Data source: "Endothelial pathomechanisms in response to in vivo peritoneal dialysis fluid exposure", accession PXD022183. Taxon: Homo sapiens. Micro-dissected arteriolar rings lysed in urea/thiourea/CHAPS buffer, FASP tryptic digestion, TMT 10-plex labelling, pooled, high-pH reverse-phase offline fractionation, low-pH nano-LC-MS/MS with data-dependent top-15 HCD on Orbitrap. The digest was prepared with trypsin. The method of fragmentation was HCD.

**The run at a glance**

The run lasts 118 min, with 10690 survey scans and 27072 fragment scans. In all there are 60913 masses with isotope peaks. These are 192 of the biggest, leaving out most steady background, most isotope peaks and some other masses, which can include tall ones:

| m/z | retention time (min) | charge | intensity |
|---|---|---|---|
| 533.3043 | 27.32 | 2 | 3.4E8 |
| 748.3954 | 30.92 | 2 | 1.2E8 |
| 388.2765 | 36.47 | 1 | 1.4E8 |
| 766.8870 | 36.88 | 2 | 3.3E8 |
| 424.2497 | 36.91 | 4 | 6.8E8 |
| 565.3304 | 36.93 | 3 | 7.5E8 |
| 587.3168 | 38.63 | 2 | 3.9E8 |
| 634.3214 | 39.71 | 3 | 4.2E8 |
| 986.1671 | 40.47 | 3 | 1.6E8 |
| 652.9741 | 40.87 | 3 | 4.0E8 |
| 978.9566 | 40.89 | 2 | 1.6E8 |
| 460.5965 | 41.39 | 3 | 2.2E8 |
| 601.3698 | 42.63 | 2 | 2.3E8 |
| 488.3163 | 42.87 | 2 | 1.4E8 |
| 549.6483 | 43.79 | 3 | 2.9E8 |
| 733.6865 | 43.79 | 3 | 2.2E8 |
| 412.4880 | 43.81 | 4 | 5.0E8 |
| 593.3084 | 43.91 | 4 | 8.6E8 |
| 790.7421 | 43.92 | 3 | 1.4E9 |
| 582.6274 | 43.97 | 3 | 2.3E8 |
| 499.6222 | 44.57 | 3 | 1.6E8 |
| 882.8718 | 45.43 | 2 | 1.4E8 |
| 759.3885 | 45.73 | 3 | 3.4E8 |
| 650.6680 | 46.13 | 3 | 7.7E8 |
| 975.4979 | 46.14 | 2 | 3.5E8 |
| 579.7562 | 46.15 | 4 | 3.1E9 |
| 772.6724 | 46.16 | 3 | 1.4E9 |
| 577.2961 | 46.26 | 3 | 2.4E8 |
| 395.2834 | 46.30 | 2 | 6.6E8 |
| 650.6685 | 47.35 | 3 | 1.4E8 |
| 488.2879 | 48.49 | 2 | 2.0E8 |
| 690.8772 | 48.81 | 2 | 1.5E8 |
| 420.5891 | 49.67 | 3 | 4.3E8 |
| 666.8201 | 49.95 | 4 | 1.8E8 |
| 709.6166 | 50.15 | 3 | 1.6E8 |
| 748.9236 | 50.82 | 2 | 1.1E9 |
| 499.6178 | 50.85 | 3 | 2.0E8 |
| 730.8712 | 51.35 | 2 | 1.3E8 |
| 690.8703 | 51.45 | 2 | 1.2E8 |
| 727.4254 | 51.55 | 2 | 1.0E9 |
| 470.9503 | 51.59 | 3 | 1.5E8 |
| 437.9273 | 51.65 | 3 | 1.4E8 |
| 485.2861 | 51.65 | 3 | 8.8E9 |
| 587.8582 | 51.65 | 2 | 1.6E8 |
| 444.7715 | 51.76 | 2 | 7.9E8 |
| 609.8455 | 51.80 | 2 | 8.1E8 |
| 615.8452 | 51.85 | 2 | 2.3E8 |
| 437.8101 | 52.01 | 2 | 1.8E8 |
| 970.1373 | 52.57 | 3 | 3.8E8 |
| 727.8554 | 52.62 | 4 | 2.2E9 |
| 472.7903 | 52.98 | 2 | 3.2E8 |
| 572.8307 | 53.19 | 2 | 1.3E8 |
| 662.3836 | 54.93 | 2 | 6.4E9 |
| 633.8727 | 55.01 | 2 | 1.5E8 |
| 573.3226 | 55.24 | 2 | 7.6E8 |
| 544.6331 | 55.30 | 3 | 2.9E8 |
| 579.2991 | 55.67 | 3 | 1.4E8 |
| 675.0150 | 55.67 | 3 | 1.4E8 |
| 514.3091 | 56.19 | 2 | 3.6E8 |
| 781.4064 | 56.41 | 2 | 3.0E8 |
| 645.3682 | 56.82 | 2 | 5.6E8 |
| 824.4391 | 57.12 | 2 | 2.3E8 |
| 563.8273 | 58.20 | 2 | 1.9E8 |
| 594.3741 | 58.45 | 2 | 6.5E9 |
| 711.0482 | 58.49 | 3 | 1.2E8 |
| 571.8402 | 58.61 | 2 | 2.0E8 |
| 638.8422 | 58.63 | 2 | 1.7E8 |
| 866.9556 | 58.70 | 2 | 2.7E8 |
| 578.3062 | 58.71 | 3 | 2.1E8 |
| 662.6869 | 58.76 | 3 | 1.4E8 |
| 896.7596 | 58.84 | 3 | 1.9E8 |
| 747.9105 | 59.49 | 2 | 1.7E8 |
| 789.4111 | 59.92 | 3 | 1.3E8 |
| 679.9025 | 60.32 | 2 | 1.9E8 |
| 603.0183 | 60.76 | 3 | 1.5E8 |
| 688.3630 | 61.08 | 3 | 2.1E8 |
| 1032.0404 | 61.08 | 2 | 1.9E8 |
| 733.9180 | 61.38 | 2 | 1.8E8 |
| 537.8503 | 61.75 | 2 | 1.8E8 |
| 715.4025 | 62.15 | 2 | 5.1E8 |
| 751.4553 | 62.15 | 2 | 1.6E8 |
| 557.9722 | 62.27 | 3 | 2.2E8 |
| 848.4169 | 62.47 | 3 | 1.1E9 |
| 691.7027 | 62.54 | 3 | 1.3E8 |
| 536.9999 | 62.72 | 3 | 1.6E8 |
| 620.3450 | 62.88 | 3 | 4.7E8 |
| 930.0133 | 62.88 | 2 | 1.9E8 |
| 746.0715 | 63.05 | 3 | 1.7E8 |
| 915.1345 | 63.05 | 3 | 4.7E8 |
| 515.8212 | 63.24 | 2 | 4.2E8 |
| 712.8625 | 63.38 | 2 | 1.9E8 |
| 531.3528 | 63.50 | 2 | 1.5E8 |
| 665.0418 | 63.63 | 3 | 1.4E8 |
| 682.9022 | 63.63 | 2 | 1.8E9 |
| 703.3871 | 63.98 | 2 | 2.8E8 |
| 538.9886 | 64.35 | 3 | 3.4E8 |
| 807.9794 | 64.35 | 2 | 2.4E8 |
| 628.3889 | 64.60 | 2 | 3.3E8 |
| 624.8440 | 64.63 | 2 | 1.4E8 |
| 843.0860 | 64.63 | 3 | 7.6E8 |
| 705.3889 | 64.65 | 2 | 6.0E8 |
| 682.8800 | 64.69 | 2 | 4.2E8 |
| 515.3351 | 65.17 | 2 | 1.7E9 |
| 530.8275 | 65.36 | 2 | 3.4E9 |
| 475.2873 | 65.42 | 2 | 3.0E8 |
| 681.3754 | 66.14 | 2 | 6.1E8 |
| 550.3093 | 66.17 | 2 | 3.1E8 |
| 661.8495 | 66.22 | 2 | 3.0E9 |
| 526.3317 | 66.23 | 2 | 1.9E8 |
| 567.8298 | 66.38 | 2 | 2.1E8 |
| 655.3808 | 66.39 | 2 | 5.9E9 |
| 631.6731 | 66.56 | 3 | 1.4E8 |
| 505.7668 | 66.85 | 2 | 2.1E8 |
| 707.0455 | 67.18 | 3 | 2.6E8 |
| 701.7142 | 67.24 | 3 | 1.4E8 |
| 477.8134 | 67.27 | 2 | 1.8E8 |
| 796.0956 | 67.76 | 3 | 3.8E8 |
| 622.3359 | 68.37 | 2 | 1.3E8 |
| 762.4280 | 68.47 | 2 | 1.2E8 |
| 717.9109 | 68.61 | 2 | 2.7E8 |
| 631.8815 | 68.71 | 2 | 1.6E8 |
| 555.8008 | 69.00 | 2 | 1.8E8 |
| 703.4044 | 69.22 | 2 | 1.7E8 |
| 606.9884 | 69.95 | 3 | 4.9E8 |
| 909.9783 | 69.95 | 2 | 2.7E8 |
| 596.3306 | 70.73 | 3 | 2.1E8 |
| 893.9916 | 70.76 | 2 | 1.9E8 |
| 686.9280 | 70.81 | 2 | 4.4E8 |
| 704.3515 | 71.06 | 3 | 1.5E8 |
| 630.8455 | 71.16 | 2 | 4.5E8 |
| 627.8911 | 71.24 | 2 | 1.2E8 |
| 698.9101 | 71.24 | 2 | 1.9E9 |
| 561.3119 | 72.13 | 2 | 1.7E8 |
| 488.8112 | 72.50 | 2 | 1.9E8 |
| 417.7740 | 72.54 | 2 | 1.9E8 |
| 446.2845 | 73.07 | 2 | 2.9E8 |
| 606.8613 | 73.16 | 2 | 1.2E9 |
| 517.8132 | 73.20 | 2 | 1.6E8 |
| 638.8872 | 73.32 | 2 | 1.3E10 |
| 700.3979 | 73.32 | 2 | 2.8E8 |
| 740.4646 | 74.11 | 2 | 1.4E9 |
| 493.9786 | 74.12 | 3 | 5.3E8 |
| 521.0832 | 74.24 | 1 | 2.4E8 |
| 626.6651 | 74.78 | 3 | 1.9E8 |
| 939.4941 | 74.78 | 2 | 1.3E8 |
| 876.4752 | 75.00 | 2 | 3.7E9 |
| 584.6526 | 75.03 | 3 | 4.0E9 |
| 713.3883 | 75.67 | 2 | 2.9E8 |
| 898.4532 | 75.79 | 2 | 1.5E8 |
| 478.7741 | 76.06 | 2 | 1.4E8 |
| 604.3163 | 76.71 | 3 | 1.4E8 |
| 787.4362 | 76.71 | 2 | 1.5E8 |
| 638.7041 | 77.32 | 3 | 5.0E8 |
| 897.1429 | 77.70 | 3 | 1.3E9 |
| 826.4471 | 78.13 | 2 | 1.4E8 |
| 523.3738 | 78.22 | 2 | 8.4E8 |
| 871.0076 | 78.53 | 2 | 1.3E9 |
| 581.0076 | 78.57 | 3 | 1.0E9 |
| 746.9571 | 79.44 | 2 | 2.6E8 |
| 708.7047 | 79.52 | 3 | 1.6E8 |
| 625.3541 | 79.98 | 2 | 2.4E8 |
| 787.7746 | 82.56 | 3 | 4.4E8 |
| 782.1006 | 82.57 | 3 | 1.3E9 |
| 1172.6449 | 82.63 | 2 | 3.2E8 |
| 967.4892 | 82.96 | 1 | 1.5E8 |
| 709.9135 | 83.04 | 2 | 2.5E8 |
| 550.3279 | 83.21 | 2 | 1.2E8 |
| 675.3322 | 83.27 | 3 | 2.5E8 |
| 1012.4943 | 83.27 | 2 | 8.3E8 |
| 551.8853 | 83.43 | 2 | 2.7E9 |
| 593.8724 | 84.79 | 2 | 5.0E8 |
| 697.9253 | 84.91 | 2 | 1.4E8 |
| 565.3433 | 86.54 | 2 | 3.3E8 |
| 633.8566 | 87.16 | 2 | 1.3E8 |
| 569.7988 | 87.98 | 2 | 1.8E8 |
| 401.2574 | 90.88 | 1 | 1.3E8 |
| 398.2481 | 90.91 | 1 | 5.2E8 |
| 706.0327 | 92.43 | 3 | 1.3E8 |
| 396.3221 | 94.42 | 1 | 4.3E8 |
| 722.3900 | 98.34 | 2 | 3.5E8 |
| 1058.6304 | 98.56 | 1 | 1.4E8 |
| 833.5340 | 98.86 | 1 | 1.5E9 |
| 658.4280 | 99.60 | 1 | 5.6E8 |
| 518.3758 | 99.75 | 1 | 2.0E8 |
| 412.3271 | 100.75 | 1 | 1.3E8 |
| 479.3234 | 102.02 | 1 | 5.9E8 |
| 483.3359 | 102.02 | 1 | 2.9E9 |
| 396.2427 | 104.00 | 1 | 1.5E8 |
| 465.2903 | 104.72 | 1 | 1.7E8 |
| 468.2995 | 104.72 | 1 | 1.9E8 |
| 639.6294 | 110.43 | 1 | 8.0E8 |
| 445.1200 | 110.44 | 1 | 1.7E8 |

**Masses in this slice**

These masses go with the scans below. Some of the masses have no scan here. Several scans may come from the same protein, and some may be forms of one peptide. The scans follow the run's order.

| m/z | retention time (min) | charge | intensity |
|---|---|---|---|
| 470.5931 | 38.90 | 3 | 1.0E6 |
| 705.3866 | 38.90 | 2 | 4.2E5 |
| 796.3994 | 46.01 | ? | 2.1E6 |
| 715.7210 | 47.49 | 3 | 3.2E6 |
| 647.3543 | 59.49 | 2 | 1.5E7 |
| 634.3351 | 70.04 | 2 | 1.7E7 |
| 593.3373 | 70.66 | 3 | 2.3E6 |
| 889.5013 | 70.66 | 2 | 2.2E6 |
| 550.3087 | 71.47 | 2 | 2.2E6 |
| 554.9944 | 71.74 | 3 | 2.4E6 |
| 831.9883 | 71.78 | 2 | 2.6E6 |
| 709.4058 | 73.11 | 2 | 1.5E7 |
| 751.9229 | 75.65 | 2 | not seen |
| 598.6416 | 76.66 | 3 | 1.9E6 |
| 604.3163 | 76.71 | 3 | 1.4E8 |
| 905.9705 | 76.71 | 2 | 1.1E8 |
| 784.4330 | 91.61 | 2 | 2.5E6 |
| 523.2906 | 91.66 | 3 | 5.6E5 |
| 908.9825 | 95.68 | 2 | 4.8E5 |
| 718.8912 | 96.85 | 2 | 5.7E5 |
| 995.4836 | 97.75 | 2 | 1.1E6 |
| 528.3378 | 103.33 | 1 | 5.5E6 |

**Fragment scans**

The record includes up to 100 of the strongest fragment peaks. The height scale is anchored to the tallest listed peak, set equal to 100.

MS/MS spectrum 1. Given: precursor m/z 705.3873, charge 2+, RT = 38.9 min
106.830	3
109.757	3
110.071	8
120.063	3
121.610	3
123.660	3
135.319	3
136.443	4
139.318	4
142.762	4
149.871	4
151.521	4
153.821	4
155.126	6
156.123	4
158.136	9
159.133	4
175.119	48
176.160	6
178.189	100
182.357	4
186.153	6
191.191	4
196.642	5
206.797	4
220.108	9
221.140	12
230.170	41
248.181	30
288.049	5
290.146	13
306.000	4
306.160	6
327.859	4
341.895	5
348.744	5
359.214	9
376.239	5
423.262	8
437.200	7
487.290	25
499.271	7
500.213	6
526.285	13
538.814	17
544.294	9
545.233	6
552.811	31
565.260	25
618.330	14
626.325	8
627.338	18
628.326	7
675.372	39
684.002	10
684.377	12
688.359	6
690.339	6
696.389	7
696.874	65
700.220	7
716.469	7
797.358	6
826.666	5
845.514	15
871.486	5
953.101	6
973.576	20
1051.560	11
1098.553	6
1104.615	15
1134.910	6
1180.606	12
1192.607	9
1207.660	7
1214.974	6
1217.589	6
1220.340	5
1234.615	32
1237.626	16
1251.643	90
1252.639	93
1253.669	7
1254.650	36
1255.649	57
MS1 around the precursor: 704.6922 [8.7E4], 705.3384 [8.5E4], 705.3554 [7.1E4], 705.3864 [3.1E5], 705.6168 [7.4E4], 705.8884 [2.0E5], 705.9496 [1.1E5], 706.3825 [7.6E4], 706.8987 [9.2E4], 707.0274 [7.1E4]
Best candidate: [TMT6plex]-EK[TMT6plex]EQMMR
ID confidence: 0.98
From: Ezrin (EZR, P15311)
Ions assigned:
parent-17^2 696.874
y1 175.119
intact tag 230.170
b5^2 552.811
b4^2 487.290
y4 565.260
b4 973.576
b3 845.514
b5 1104.615
b6^2 618.330
y6^2 526.285
y6 1051.560
b5-17^2 544.294
b1 359.214
y3 437.200
b2 716.469
y2 306.160

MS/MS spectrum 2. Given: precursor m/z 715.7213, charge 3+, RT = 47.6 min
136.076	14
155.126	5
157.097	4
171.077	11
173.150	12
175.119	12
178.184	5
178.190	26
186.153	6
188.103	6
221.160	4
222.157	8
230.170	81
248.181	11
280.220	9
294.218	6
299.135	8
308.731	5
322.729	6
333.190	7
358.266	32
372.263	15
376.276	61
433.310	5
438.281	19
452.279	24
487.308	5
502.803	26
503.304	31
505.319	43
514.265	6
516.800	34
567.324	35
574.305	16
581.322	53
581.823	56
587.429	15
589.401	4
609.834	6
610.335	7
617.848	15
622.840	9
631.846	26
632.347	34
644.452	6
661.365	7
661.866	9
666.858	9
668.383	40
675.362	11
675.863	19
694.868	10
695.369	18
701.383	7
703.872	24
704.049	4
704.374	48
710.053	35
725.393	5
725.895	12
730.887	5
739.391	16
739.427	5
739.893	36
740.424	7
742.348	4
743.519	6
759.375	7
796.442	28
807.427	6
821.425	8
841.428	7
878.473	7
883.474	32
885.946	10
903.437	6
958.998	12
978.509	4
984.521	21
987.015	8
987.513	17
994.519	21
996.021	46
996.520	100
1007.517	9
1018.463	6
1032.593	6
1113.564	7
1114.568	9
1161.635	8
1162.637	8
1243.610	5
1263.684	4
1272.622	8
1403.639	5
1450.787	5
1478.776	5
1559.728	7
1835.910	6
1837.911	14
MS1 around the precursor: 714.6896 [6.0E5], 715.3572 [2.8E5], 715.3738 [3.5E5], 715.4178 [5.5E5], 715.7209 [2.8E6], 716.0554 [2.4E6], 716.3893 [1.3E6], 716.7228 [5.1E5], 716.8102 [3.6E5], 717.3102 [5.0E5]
Best candidate: [TMT6plex]-K[TMT6plex]GVC[Carbamidomethyl]EETSGAYEK[TMT6plex]
ID confidence: 0.99
From: Protein AMBP (AMBP, P02760)
Ions assigned:
intact tag 230.170
y1 376.276
b6^2 M+1 581.823
b6^2 581.322
y2 505.319
y3 668.383
parent-17^3 710.053
b5^2 516.800
b7^2 M+1 632.347
y1-18 358.266
y6 883.474
y5 796.442
b7^2 631.846
b4^2 452.279
b9^2 703.872
y7 984.521
b10^2 739.391
b3^2 372.263
b1 587.429
Imm-Y 136.076
b8^2 675.362
b9-18^2 694.868
b7-18^2 622.840
y8 M+1 1114.568
b6 M+1 1162.637
b6 1161.635
y8 1113.564
b2^2 322.729
b1^2 294.218
b3 743.519
b2 644.452
b5 1032.593
y4 739.427
y2-18 487.308
y11-18^2 742.348

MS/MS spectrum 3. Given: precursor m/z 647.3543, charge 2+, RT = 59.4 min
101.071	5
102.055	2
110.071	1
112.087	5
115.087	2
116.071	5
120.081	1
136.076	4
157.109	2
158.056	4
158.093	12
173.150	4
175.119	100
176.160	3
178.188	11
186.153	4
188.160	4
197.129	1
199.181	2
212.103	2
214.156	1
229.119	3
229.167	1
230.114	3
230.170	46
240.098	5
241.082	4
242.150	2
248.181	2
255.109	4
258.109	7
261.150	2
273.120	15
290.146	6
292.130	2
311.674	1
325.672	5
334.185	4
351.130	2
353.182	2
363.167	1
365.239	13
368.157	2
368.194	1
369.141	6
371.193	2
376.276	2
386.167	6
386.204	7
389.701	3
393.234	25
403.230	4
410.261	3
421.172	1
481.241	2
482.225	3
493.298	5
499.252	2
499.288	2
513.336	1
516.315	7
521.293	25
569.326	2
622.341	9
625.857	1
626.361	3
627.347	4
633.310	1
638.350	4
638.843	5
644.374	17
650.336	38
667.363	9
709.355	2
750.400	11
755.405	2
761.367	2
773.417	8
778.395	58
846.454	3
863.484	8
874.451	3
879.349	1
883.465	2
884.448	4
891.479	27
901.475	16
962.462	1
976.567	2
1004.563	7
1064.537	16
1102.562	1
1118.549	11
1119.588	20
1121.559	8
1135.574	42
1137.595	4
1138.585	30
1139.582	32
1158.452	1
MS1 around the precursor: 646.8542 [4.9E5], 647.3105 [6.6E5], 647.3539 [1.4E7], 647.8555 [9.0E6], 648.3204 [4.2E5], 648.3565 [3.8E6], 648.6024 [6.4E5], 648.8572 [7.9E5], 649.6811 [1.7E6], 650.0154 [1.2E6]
Best candidate: [TMT6plex]-YQEQLLDR
ID confidence: 0.99
From: Charged multivesicular body protein 6 (CHMP6, Q96FZ7)
Ions assigned:
y1 175.119
b4 778.395
intact tag 230.170
b3 650.336
b5 891.479
b2 521.293
b1 393.234
b7 1119.588
y5 644.374
y7 901.475
y2-17 273.120
a1 365.239
y1-17 158.093
a4 750.400
a3 622.341
a5 863.484
y6 773.417
b6 1004.563
y3-17 386.204
QE internal 258.109
y4 516.315
y2 290.146
QEQ internal 386.167
parent-17^2 638.843
Imm-R-17 112.087
a2 493.298
Imm-Q 101.071
QE-18 internal 240.098
parent-18^2 638.350
y3 403.230
y7-17 884.448
y5-17 627.347
Imm-Y 136.076
LD internal 229.119
b5-17 874.451
y5-18 626.361
QE-28 internal 230.114
y7-18 883.465
EQL-18 internal 353.182
QEQL internal 499.252
EQL internal 371.193
QL internal 242.150
b4-17 761.367
QEQ-18 internal 368.157
y1-18 157.109
y4-17 499.288
Imm-E 102.055
a6 976.567
y6-18 755.405
b7-17 1102.562
b3-17 633.310
QL-28 internal 214.156

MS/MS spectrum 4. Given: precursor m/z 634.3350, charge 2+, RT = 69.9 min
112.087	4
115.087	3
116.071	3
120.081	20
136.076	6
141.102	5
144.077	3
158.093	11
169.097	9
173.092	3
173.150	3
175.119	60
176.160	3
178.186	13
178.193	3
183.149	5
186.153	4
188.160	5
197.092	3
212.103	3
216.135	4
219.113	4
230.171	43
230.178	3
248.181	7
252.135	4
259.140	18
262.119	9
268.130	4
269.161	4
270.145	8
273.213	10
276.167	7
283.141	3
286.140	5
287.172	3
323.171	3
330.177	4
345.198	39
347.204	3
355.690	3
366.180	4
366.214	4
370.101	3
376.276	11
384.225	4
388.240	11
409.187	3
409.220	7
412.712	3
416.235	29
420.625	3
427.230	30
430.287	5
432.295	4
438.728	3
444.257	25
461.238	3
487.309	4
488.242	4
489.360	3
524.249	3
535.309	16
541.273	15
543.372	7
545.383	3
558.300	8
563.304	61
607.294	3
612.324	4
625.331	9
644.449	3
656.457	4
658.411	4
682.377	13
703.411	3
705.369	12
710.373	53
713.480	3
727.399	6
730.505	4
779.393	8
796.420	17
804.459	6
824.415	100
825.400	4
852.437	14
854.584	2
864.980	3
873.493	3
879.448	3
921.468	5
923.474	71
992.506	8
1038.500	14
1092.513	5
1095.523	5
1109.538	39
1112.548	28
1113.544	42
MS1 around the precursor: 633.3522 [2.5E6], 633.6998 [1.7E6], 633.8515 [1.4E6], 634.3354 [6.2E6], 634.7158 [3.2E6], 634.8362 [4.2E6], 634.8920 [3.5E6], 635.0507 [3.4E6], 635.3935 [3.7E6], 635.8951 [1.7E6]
Best candidate: [TMT6plex]-DAFFNPATR
ID confidence: 0.99
From: Anoctamin-6 (ANO6, Q4KMQ2)
Ions assigned:
b5 824.415
y8 923.474
b3 563.304
y1 175.119
b4 710.373
intact tag 230.171
b1 345.198
y4-17 427.230
b2 416.235
y4 444.257
Imm-F 120.081
y2-17 259.140
a5 796.420
a3 535.309
y5-17 541.273
y7 852.437
a4 682.377
y6 705.369
a2 388.240
y1-17 158.093
parent-18^2 625.331
FN internal 262.119
PA internal 169.097
PAT internal 270.145
b7 992.506
y5 558.300
y2 276.167
b6 921.468
PA-28 internal 141.102
PAT-18 internal 252.135
y3-17 330.177
AF internal 219.113
Imm-R-17 112.087
AFF internal 366.180
y3 347.204
AT internal 173.092
FFN internal 409.187
NPA internal 283.141
NP internal 212.103

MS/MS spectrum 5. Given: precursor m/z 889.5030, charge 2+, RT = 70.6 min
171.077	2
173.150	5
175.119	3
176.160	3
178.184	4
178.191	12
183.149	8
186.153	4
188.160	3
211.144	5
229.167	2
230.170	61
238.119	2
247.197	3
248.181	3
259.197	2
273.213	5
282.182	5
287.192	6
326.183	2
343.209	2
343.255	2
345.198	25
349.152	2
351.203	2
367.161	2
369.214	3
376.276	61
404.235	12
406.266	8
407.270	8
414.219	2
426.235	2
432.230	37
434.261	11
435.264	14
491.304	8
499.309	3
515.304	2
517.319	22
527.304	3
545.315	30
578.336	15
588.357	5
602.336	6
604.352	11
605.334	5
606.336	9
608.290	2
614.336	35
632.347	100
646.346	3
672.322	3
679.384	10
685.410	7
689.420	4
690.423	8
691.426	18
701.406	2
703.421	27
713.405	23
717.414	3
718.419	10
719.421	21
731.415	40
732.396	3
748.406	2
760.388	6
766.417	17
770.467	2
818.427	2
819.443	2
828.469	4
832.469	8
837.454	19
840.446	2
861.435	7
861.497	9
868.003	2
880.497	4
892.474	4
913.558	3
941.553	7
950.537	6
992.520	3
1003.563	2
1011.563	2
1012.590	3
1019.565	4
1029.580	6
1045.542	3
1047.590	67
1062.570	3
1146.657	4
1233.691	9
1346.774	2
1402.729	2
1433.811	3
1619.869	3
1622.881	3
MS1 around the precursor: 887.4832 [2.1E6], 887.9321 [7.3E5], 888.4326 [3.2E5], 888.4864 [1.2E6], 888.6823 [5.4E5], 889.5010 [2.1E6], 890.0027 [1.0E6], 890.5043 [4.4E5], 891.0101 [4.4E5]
Best candidate: [TMT6plex]-N[Deamidated]SISVPIASTSDK[TMT6plex]
ID confidence: 0.99
From: Perilipin-1 (PLIN1, O60240)
Ions assigned:
b4 632.347
y8 1047.590
y1 376.276
intact tag 230.170
b5 731.415
b2 432.230
b4-18 614.336
b3 545.315
a5 703.421
b1 345.198
b5-18 713.405
a3 517.319
y6 837.454
y5 766.417
y3 578.336
a2 404.235
a4 604.352
y4 679.384
y10 1233.691
y2 491.304
PI-28 internal 183.149
b7 941.553
y8-18 1029.580
y7 950.537
PIA internal 282.182
PI internal 211.144
b6 828.469
y9 1146.657
parent-18^2 880.497
b8 1012.590
y12 1433.811
b3-18 527.304
PIAS internal 369.214
y12^2 717.414
a7 913.558
b12 1402.729
y5-18 748.406
b2-18 414.219
y11 1346.774
y6-18 819.443

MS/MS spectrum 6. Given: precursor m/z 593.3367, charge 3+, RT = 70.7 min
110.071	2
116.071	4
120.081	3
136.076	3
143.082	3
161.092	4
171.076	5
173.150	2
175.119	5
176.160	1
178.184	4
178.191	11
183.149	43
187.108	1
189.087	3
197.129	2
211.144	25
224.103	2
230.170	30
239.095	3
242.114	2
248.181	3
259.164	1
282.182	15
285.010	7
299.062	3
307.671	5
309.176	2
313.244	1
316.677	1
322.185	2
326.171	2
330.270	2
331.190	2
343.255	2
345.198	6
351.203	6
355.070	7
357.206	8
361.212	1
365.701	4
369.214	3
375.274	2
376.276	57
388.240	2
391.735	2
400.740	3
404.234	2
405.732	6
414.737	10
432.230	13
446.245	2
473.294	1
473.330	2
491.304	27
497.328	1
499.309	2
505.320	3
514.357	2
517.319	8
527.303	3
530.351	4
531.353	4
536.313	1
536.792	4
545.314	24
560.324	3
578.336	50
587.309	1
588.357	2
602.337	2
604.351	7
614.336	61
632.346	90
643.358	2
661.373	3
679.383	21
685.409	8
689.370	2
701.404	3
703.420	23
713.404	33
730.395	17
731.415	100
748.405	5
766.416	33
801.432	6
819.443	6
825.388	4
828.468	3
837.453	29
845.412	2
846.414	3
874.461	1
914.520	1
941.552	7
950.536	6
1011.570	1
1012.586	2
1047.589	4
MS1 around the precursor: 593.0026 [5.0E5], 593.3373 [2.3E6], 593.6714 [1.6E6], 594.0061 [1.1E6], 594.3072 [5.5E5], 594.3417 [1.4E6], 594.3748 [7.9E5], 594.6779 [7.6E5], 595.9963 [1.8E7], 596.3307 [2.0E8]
Same neutral mass as scan 5, in a different charge state and at about the same time. Recurring here: that scan's y1, y2, y3, y4, y5, y6, y7 and y8.
Best candidate: [TMT6plex]-N[Deamidated]SISVPIASTSDK[TMT6plex]
ID confidence: 0.99
From: Perilipin-1 (PLIN1, O60240)
Ions assigned:
b5 731.415
b4 632.346
b4-18 614.336
y1 376.276
y3 578.336
PI-28 internal 183.149
b5-18 713.404
y5 766.416
intact tag 230.170
y6 837.453
y2 491.304
PI internal 211.144
b3 545.314
a5 703.420
y4 679.383
PIA internal 282.182
b2 432.230
a3 517.319
a4 604.351
b7 941.552
b1 345.198
y7 950.536
y6-18 819.443
ST-18 internal 171.076
y5-18 748.405
y8 1047.589
ST-28 internal 161.092
y4-18 661.373
b6 828.468
y3-18 560.324
ST internal 189.087
PIAS internal 369.214
b3-18 527.303
a2 404.234
y4-18^2 331.190
b8 1012.586
VP internal 197.129
y2-18 473.294
SV internal 187.108

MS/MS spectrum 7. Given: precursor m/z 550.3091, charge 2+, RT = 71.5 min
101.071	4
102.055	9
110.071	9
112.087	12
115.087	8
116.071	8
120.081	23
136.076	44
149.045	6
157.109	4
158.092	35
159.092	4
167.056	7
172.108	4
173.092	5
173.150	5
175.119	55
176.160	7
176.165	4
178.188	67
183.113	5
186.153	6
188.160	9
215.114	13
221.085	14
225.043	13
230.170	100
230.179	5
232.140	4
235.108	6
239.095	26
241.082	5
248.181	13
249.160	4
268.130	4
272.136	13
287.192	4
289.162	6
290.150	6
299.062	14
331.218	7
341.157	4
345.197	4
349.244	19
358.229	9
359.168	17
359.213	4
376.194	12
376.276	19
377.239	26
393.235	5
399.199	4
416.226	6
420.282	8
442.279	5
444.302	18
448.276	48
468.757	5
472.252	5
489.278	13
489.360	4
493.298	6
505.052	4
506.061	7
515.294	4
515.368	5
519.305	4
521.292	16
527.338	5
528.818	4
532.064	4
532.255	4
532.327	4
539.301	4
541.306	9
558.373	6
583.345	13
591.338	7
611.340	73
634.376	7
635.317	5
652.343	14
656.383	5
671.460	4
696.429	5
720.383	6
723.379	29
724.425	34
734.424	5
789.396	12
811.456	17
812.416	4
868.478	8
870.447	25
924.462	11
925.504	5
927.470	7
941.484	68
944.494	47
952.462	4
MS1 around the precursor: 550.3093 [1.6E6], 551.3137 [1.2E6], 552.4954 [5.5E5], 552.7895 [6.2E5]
Best candidate: [TMT6plex]-FAYLSGGR
ID confidence: 0.99
From: Guanine nucleotide exchange factor DBS (MCF2L, O15068)
Ions assigned:
intact tag 230.170
b3 611.340
y1 175.119
b2 448.276
Imm-Y 136.076
y1-17 158.092
b4 724.425
y7 723.379
b1 377.239
Imm-F 120.081
a1 349.244
b5 811.456
y4-17 359.168
y6 652.343
y3-17 272.136
y2-17 215.114
a3 583.345
y5 489.278
Imm-R-17 112.087
y4 376.194
parent-18^2 541.306
a2 420.282
b6 868.478
y3 289.162
AY internal 235.108
a4 696.429
y5-17 472.252
y6-17 635.317
b7 925.504
y1-18 157.109
y2 232.140

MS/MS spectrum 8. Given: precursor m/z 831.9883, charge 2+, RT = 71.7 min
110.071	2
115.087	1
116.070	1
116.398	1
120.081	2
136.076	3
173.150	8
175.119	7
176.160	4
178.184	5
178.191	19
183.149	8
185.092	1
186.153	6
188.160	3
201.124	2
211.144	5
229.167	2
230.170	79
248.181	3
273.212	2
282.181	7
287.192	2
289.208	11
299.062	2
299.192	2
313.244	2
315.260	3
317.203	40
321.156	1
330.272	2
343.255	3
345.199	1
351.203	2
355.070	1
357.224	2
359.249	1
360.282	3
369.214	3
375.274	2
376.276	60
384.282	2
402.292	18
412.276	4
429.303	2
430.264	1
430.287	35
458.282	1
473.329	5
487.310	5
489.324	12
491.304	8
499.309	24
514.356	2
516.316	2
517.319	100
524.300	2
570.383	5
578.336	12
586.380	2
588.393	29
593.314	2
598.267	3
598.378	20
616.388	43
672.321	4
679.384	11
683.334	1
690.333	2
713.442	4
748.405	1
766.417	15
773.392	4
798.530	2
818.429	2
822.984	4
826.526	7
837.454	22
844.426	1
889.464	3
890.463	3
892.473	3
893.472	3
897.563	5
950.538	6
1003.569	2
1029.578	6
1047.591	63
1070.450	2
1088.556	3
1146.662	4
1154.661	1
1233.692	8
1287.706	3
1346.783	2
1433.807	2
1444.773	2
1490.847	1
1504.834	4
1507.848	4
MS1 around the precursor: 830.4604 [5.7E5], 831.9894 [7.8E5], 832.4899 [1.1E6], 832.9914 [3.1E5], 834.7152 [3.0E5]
Against scan 6, this peptide measures about 115.03 Da lighter. The peaks in common include that scan's y1, y2, y3, y4, y5, y6, y7 and y8. Shifted by that mass: scan 6's b2 to 317.203 (b1 here), b3 to 430.287 (b2 here), b4 to 517.319 (b3 here), b5 to 616.388 (b4 here), b6 to 713.442 (b5 here).
Best candidate: [TMT6plex]-SISVPIASTSDK[TMT6plex]
ID confidence: 0.99
From: Perilipin-1 (PLIN1, O60240)
Ions assigned:
b3 517.319
intact tag 230.170
y8 1047.591
y1 376.276
b4 616.388
b1 317.203
b2 430.287
a4 588.393
b3-18 499.309
y6 837.454
b4-18 598.378
a2 402.292
y5 766.417
a3 489.324
y3 578.336
y4 679.384
a1 289.208
y10 1233.692
PI-28 internal 183.149
y2 491.304
PIA internal 282.181
b6 826.526
y8-18 1029.578
y7 950.538
PI internal 211.144
b7 897.563
y9 1146.662
b2-18 412.276
b5 713.442
parent-18^2 822.984
PIAS internal 369.214
b11 1287.706
y8^2 524.300
IS internal 201.124
a6 798.530
y11 1346.783
b10-18 1154.661
y1-17 359.249
y5-18 748.405

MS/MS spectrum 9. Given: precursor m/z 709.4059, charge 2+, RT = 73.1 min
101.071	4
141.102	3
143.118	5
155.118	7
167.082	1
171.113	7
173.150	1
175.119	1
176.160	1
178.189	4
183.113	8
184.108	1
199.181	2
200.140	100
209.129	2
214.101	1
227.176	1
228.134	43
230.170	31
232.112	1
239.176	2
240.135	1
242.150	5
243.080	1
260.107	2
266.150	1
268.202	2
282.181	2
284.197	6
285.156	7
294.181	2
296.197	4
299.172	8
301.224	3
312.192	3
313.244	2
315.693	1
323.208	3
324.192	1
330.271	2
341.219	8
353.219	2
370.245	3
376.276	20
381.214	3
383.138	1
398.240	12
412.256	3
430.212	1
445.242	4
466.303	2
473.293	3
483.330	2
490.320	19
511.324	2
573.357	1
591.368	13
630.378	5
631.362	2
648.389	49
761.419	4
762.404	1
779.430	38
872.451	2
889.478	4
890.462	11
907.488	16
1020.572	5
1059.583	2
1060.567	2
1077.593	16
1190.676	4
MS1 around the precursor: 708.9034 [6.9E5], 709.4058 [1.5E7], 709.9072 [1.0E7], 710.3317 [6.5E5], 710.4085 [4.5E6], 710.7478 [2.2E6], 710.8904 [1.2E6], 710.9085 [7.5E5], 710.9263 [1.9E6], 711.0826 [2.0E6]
Best candidate: NIIGLQMGTNK[TMT6plex]
ID confidence: 0.99
From: Calponin-1 (CNN1, P51911)
Ions assigned:
a2 200.140
y4 648.389
b2 228.134
y5 779.430
intact tag 230.170
y1 376.276
y2 490.320
y8 1077.593
y6 907.488
y3 591.368
b4 398.240
y6-17 890.462
b3 341.219
GLQ internal 299.172
IG internal 171.113
IIG internal 284.197
LQ internal 242.150
y7 1020.572
IG-28 internal 143.118
y4-18 630.378
y9 1190.676
y6-18 889.478
Imm-Q 101.071
y6-18^2 445.242
y5-18 761.419
b3-18 323.208
a4 370.245
IGLQ internal 412.256
y2-17 473.293
b4-17 381.214
y8-17 1060.567
a5 483.330
II-28 internal 199.181
y8-18 1059.583
QM internal 260.107
y4-17 631.362
b5 511.324
b3-17 324.192
GLQM internal 430.212
II internal 227.176
QM-28 internal 232.112
y5-17 762.404
y3-18 573.357

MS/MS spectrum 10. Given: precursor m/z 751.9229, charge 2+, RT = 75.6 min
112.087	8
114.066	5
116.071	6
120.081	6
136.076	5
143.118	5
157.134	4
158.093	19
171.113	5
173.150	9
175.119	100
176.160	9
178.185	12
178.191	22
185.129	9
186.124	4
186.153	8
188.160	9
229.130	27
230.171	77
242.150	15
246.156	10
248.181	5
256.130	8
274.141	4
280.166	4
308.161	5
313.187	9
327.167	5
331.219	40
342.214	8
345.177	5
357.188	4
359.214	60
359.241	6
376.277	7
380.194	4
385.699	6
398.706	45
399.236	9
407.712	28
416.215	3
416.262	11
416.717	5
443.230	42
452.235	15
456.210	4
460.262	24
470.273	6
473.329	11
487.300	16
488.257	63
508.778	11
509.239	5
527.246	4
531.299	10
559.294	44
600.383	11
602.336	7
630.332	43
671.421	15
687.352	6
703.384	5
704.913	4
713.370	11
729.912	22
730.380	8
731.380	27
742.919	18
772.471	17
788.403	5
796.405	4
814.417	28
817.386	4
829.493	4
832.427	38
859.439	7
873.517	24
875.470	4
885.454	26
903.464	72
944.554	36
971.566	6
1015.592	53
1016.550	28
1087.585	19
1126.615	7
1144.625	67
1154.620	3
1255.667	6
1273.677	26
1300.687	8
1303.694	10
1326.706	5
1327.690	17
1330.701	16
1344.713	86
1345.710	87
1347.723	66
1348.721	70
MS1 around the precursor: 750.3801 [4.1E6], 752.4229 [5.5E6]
Best candidate: [TMT6plex]-EEAATTALAGLAR
ID confidence: 0.99
From: Multimerin-2 (MMRN2, Q9H8L6)
Ions assigned:
y1 175.119
intact tag 230.171
b7 903.464
b2 488.257
b1 359.214
y11 1015.592
b3 559.294
b4 630.332
a1 331.219
b6 832.427
y10 944.554
b8 1016.550
b6-18 814.417
b5 731.380
y2-17 229.130
b7-18 885.454
y9 873.517
a2 460.262
y1-17 158.093
b9 1087.585
parent-18^2 742.919
y8 772.471
y5 487.300
LAG internal 242.150
y7 671.421
y6 600.383
b5-18 713.370
y4 416.262
y2 246.156
a3 531.299
AL internal 185.129
y4-17 399.236
ALAG internal 313.187
y3-17 342.214
ATT-18 internal 256.130
Imm-R-17 112.087
a4 602.336
y5-17 470.273
y3 359.241
a5 703.384
AATT internal 345.177
GL-28 internal 143.118
GL internal 171.113
ATT internal 274.141
a7 875.470
AL-28 internal 157.134

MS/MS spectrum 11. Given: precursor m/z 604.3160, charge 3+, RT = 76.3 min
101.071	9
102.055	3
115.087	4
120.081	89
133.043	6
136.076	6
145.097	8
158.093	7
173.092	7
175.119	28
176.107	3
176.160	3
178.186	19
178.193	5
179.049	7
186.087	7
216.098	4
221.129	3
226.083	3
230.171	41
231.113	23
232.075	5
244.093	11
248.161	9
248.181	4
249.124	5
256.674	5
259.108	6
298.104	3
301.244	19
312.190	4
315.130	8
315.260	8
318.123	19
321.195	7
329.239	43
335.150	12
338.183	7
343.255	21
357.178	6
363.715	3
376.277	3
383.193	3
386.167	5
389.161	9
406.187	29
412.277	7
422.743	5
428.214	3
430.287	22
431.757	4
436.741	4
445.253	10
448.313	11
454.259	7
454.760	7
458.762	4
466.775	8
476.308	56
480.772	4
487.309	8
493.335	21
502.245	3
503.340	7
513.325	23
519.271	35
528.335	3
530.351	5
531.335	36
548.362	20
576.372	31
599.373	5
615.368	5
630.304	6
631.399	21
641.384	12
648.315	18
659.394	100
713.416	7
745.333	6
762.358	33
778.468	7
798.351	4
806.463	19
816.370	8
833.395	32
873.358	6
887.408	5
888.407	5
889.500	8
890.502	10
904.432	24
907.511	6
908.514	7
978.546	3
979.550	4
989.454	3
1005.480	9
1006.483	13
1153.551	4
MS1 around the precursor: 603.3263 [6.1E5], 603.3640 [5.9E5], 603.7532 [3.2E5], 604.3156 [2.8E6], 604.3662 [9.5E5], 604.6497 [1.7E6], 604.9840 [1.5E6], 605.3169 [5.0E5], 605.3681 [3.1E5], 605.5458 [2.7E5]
Best candidate: [TMT6plex]-LSTQFTAANELAC[Carbamidomethyl]R
ID confidence: 0.99
From: Perilipin-1 (PLIN1, O60240)
Ions assigned:
b4 659.394
Imm-F 120.081
intact tag 230.171
b3 531.335
y4 519.271
y6 762.358
y7 833.395
y3 406.187
y1 175.119
y8 904.432
b3-18 513.325
FT-18 internal 231.113
b2 430.287
b1 343.255
a4 631.399
y2-17 318.123
b5 806.463
y5 648.315
y2 335.150
b4-18 641.384
NE internal 244.093
Imm-Q 101.071
y3-17 389.161
y9 1005.480
ANE internal 315.130
b6-18 889.500
a1 315.260
y7-17 816.370
TA-28 internal 145.097
TA internal 173.092
AN internal 186.087
y1-17 158.093
a3 503.340
a5 778.468
b2-18 412.277
b6 M+1 908.514
y6-17 745.333
b6 907.511
NEL internal 357.178
Imm-C(cam) 133.043
y5-18 630.304
AANE internal 386.167
FT internal 249.124
AC[Carbamidomethyl] internal 232.075
y8-17 887.408
NE-28 internal 216.098
b7 M+1 979.550
ANEL internal 428.214
NE-18 internal 226.083
FT-28 internal 221.129
y4-17 502.245
Imm-E 102.055
b7 978.546

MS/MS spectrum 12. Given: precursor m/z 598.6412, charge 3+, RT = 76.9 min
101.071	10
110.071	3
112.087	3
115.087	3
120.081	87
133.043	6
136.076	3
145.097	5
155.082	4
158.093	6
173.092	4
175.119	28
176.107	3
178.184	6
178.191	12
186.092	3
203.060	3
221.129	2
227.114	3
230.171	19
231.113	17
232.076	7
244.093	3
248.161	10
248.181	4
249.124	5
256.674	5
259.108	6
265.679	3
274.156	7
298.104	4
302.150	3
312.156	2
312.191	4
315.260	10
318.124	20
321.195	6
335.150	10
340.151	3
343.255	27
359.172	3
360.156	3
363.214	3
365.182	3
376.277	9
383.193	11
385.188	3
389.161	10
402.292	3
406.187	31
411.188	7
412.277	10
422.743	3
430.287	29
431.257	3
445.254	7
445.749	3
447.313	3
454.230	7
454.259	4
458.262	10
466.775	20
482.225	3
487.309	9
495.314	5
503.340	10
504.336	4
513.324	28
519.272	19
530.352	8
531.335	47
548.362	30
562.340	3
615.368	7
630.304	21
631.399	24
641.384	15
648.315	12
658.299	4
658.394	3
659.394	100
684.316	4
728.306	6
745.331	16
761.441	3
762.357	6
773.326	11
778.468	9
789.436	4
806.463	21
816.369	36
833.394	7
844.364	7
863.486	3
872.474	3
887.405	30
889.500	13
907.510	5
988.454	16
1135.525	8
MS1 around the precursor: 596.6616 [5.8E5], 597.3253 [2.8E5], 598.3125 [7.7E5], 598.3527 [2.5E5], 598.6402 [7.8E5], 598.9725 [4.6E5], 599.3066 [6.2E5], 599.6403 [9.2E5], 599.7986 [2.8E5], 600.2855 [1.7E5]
Best candidate: no reliable match

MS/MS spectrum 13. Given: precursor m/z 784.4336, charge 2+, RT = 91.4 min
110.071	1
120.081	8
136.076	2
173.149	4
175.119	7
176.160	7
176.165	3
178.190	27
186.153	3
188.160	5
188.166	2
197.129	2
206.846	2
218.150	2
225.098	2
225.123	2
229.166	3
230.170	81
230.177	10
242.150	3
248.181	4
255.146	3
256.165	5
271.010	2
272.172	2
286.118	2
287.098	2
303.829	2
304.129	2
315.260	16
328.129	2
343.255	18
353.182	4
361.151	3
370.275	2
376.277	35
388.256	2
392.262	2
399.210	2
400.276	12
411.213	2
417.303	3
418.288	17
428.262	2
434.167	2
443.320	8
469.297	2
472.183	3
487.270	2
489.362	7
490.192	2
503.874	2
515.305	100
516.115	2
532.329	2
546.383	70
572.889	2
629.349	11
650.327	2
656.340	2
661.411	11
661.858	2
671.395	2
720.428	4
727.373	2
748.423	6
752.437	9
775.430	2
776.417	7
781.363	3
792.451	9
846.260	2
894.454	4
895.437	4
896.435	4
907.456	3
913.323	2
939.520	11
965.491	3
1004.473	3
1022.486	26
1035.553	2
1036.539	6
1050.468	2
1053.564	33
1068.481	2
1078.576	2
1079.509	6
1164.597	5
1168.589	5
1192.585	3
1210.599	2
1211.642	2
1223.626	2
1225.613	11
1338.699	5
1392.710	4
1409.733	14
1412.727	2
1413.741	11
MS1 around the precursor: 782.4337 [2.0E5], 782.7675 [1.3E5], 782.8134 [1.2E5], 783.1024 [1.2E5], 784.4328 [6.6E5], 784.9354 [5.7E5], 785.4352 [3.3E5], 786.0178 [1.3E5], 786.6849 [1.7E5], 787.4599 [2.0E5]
Best candidate: [TMT6plex]-IGN[Deamidated]NFMDGLK[TMT6plex]
ID confidence: 0.99
From: Calponin-1 (CNN1, P51911)
Ions assigned:
b3 515.305
intact tag 230.170
y3 546.383
y1 376.277
y7 1053.564
b7 1022.486
b1 343.255
a1 315.260
b2 400.276
y6 939.520
b4 629.349
y4 661.411
y9 1225.613
y5 792.451
Imm-F 120.081
b5 776.417
y2 489.362
b8 1079.509
a5 748.423
y7-17 1036.539
y8 1168.589
a9 1164.597
b6 907.456
b7-18 1004.473
b9 1192.585
parent-18^2 775.430
y7-18 1035.553
GN[Deamidated]N internal 287.098
GN[Deamidated]NF internal 434.167

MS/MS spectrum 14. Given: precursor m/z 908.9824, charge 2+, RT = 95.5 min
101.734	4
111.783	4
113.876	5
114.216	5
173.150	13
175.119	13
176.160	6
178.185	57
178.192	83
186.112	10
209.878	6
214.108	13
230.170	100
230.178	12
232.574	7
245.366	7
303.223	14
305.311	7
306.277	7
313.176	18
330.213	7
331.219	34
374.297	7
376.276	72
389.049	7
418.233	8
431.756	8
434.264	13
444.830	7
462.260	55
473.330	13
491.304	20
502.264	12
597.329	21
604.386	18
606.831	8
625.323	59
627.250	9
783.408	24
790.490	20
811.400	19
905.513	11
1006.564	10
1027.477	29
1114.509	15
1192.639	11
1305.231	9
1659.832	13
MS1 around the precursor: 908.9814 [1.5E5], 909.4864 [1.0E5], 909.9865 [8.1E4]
Best candidate: [TMT6plex]-TMYWTDSVLDK[TMT6plex]
ID confidence: 0.99
From: Nidogen-2 (NID2, Q14112)
Ions assigned:
intact tag 230.170
y1 376.276
b3 625.323
b2 462.260
b1 331.219
b6 1027.477
a4 783.408
a3 597.329
y5 790.490
y2 491.304
b4 811.400
y3 604.386
b7 1114.509
a1 303.223
a2 434.264
y6 905.513
y8 1192.639
y7 1006.564

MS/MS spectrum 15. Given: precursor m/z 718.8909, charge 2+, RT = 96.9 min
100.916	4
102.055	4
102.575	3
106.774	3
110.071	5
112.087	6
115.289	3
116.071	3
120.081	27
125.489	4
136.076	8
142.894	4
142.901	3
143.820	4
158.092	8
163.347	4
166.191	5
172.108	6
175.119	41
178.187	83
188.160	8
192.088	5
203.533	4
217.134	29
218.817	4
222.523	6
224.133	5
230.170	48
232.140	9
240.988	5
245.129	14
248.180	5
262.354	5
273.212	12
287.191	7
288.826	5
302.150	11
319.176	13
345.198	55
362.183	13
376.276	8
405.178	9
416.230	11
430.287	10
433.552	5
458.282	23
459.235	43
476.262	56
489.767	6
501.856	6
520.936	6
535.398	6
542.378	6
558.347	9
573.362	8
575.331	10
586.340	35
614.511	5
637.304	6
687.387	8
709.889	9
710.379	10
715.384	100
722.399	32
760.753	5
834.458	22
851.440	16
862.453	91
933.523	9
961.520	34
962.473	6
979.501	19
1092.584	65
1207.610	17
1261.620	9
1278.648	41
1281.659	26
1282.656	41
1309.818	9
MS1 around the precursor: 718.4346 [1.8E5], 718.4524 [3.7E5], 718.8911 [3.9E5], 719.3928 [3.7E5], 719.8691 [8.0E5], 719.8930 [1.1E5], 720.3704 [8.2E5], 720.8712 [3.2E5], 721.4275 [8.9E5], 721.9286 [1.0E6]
Best candidate: [TMT6plex]-DLQEFVPFGR
ID confidence: 0.99
From: Anaphase-promoting complex subunit 1 (ANAPC1, Q9H1A4)
Ions assigned:
b4 715.384
b5 862.453
y9 1092.584
y4 476.262
b1 345.198
intact tag 230.170
y4-17 459.235
y1 175.119
b3 586.340
b6 961.520
y6 722.399
PF-28 internal 217.134
Imm-F 120.081
b2 458.282
a5 834.458
y8 979.501
y7 851.440
PF internal 245.129
y3-17 362.183
PFG internal 302.150
a2 430.287
parent-17^2 710.379
y5 575.331
y2 232.140
a6 933.523
QEF internal 405.178
parent-18^2 709.889
a3 558.347
a4 687.387
y1-17 158.092
y8-17 962.473
Imm-R-17 112.087
Imm-E 102.055

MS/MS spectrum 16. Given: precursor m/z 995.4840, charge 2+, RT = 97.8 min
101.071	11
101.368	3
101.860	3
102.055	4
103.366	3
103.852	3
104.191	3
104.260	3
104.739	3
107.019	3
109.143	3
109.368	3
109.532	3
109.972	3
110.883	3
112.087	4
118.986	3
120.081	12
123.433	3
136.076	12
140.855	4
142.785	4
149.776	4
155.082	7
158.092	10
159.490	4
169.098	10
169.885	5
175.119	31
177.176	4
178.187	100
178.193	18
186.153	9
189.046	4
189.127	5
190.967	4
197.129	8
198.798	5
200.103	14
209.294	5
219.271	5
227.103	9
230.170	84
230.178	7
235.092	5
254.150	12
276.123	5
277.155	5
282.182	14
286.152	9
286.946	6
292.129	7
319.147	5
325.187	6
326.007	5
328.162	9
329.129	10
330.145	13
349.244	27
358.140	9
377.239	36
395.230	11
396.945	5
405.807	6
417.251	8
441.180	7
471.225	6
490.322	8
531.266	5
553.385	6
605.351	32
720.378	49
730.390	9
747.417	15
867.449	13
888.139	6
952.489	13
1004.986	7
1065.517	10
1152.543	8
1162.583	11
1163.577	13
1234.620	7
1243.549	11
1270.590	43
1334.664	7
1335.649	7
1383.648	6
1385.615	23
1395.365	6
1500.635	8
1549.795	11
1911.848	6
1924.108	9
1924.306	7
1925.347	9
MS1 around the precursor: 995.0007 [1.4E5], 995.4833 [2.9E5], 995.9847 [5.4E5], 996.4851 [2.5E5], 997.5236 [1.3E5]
Best candidate: [TMT6plex]-FLDDFESC[Carbamidomethyl]PALYQR
ID confidence: 0.99
From: Gamma-glutamylaminecyclotransferase (GGACT, Q9BVM4)
Ions assigned:
intact tag 230.170
b4 720.378
y10 1270.590
b1 377.239
b3 605.351
y1 175.119
a1 349.244
y11 1385.615
y6 747.417
PAL internal 282.182
b5 867.449
Imm-Y 136.076
Imm-F 120.081
b8 1243.549
Imm-Q 101.071
y1-17 158.092
C[Carbamidomethyl]PA internal 329.129
b7-18 1065.517
y6-17 730.390
y2-17 286.152
b2 490.322
y12 1500.635
Imm-R-17 112.087
Imm-E 102.055

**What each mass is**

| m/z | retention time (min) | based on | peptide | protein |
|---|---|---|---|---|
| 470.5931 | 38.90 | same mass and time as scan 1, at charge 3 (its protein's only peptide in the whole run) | [TMT6plex]-EK[TMT6plex]EQMMR | EZR (rests on one peptide) |
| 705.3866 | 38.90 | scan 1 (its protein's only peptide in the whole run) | [TMT6plex]-EK[TMT6plex]EQMMR | EZR (rests on one peptide) |
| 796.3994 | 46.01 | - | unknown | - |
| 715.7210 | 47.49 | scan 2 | [TMT6plex]-K[TMT6plex]GVC[Carbamidomethyl]EETSGAYEK[TMT6plex] | AMBP |
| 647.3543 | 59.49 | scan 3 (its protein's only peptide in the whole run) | [TMT6plex]-YQEQLLDR | CHMP6 (rests on one peptide) |
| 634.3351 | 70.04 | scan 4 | [TMT6plex]-DAFFNPATR | ANO6 |
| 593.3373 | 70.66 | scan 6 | [TMT6plex]-N[Deamidated]SISVPIASTSDK[TMT6plex] | PLIN1 |
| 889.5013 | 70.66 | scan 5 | [TMT6plex]-N[Deamidated]SISVPIASTSDK[TMT6plex] | PLIN1 |
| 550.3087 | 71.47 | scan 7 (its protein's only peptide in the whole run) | [TMT6plex]-FAYLSGGR | MCF2L (rests on one peptide) |
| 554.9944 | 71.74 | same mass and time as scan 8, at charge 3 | [TMT6plex]-SISVPIASTSDK[TMT6plex] | PLIN1 |
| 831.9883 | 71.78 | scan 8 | [TMT6plex]-SISVPIASTSDK[TMT6plex] | PLIN1 |
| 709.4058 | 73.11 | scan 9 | NIIGLQMGTNK[TMT6plex] | CNN1 |
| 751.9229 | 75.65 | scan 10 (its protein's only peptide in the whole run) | [TMT6plex]-EEAATTALAGLAR | MMRN2 (rests on one peptide) |
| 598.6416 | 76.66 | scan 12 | unknown | - |
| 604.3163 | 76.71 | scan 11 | [TMT6plex]-LSTQFTAANELAC[Carbamidomethyl]R | PLIN1 |
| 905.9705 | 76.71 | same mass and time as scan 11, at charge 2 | [TMT6plex]-LSTQFTAANELAC[Carbamidomethyl]R | PLIN1 |
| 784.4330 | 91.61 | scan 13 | [TMT6plex]-IGN[Deamidated]NFMDGLK[TMT6plex] | CNN1 |
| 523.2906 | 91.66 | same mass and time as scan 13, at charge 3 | [TMT6plex]-IGN[Deamidated]NFMDGLK[TMT6plex] | CNN1 |
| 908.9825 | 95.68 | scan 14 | [TMT6plex]-TMYWTDSVLDK[TMT6plex] | NID2 |
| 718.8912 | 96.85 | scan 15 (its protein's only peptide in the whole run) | [TMT6plex]-DLQEFVPFGR | ANAPC1 (rests on one peptide) |
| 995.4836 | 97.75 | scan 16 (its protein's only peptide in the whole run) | [TMT6plex]-FLDDFESC[Carbamidomethyl]PALYQR | GGACT (rests on one peptide) |
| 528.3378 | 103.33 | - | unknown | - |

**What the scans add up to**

- Scans 5, 6, 8 and 11: 3 peptides of Perilipin-1 (PLIN1, O60240). These scans cover residues 80-93 and 129-141 of its 522 residues.
- Scans 9 and 13: 2 peptides of Calponin-1 (CNN1, P51911). These scans cover residues 46-55 and 162-172 of its 297 residues.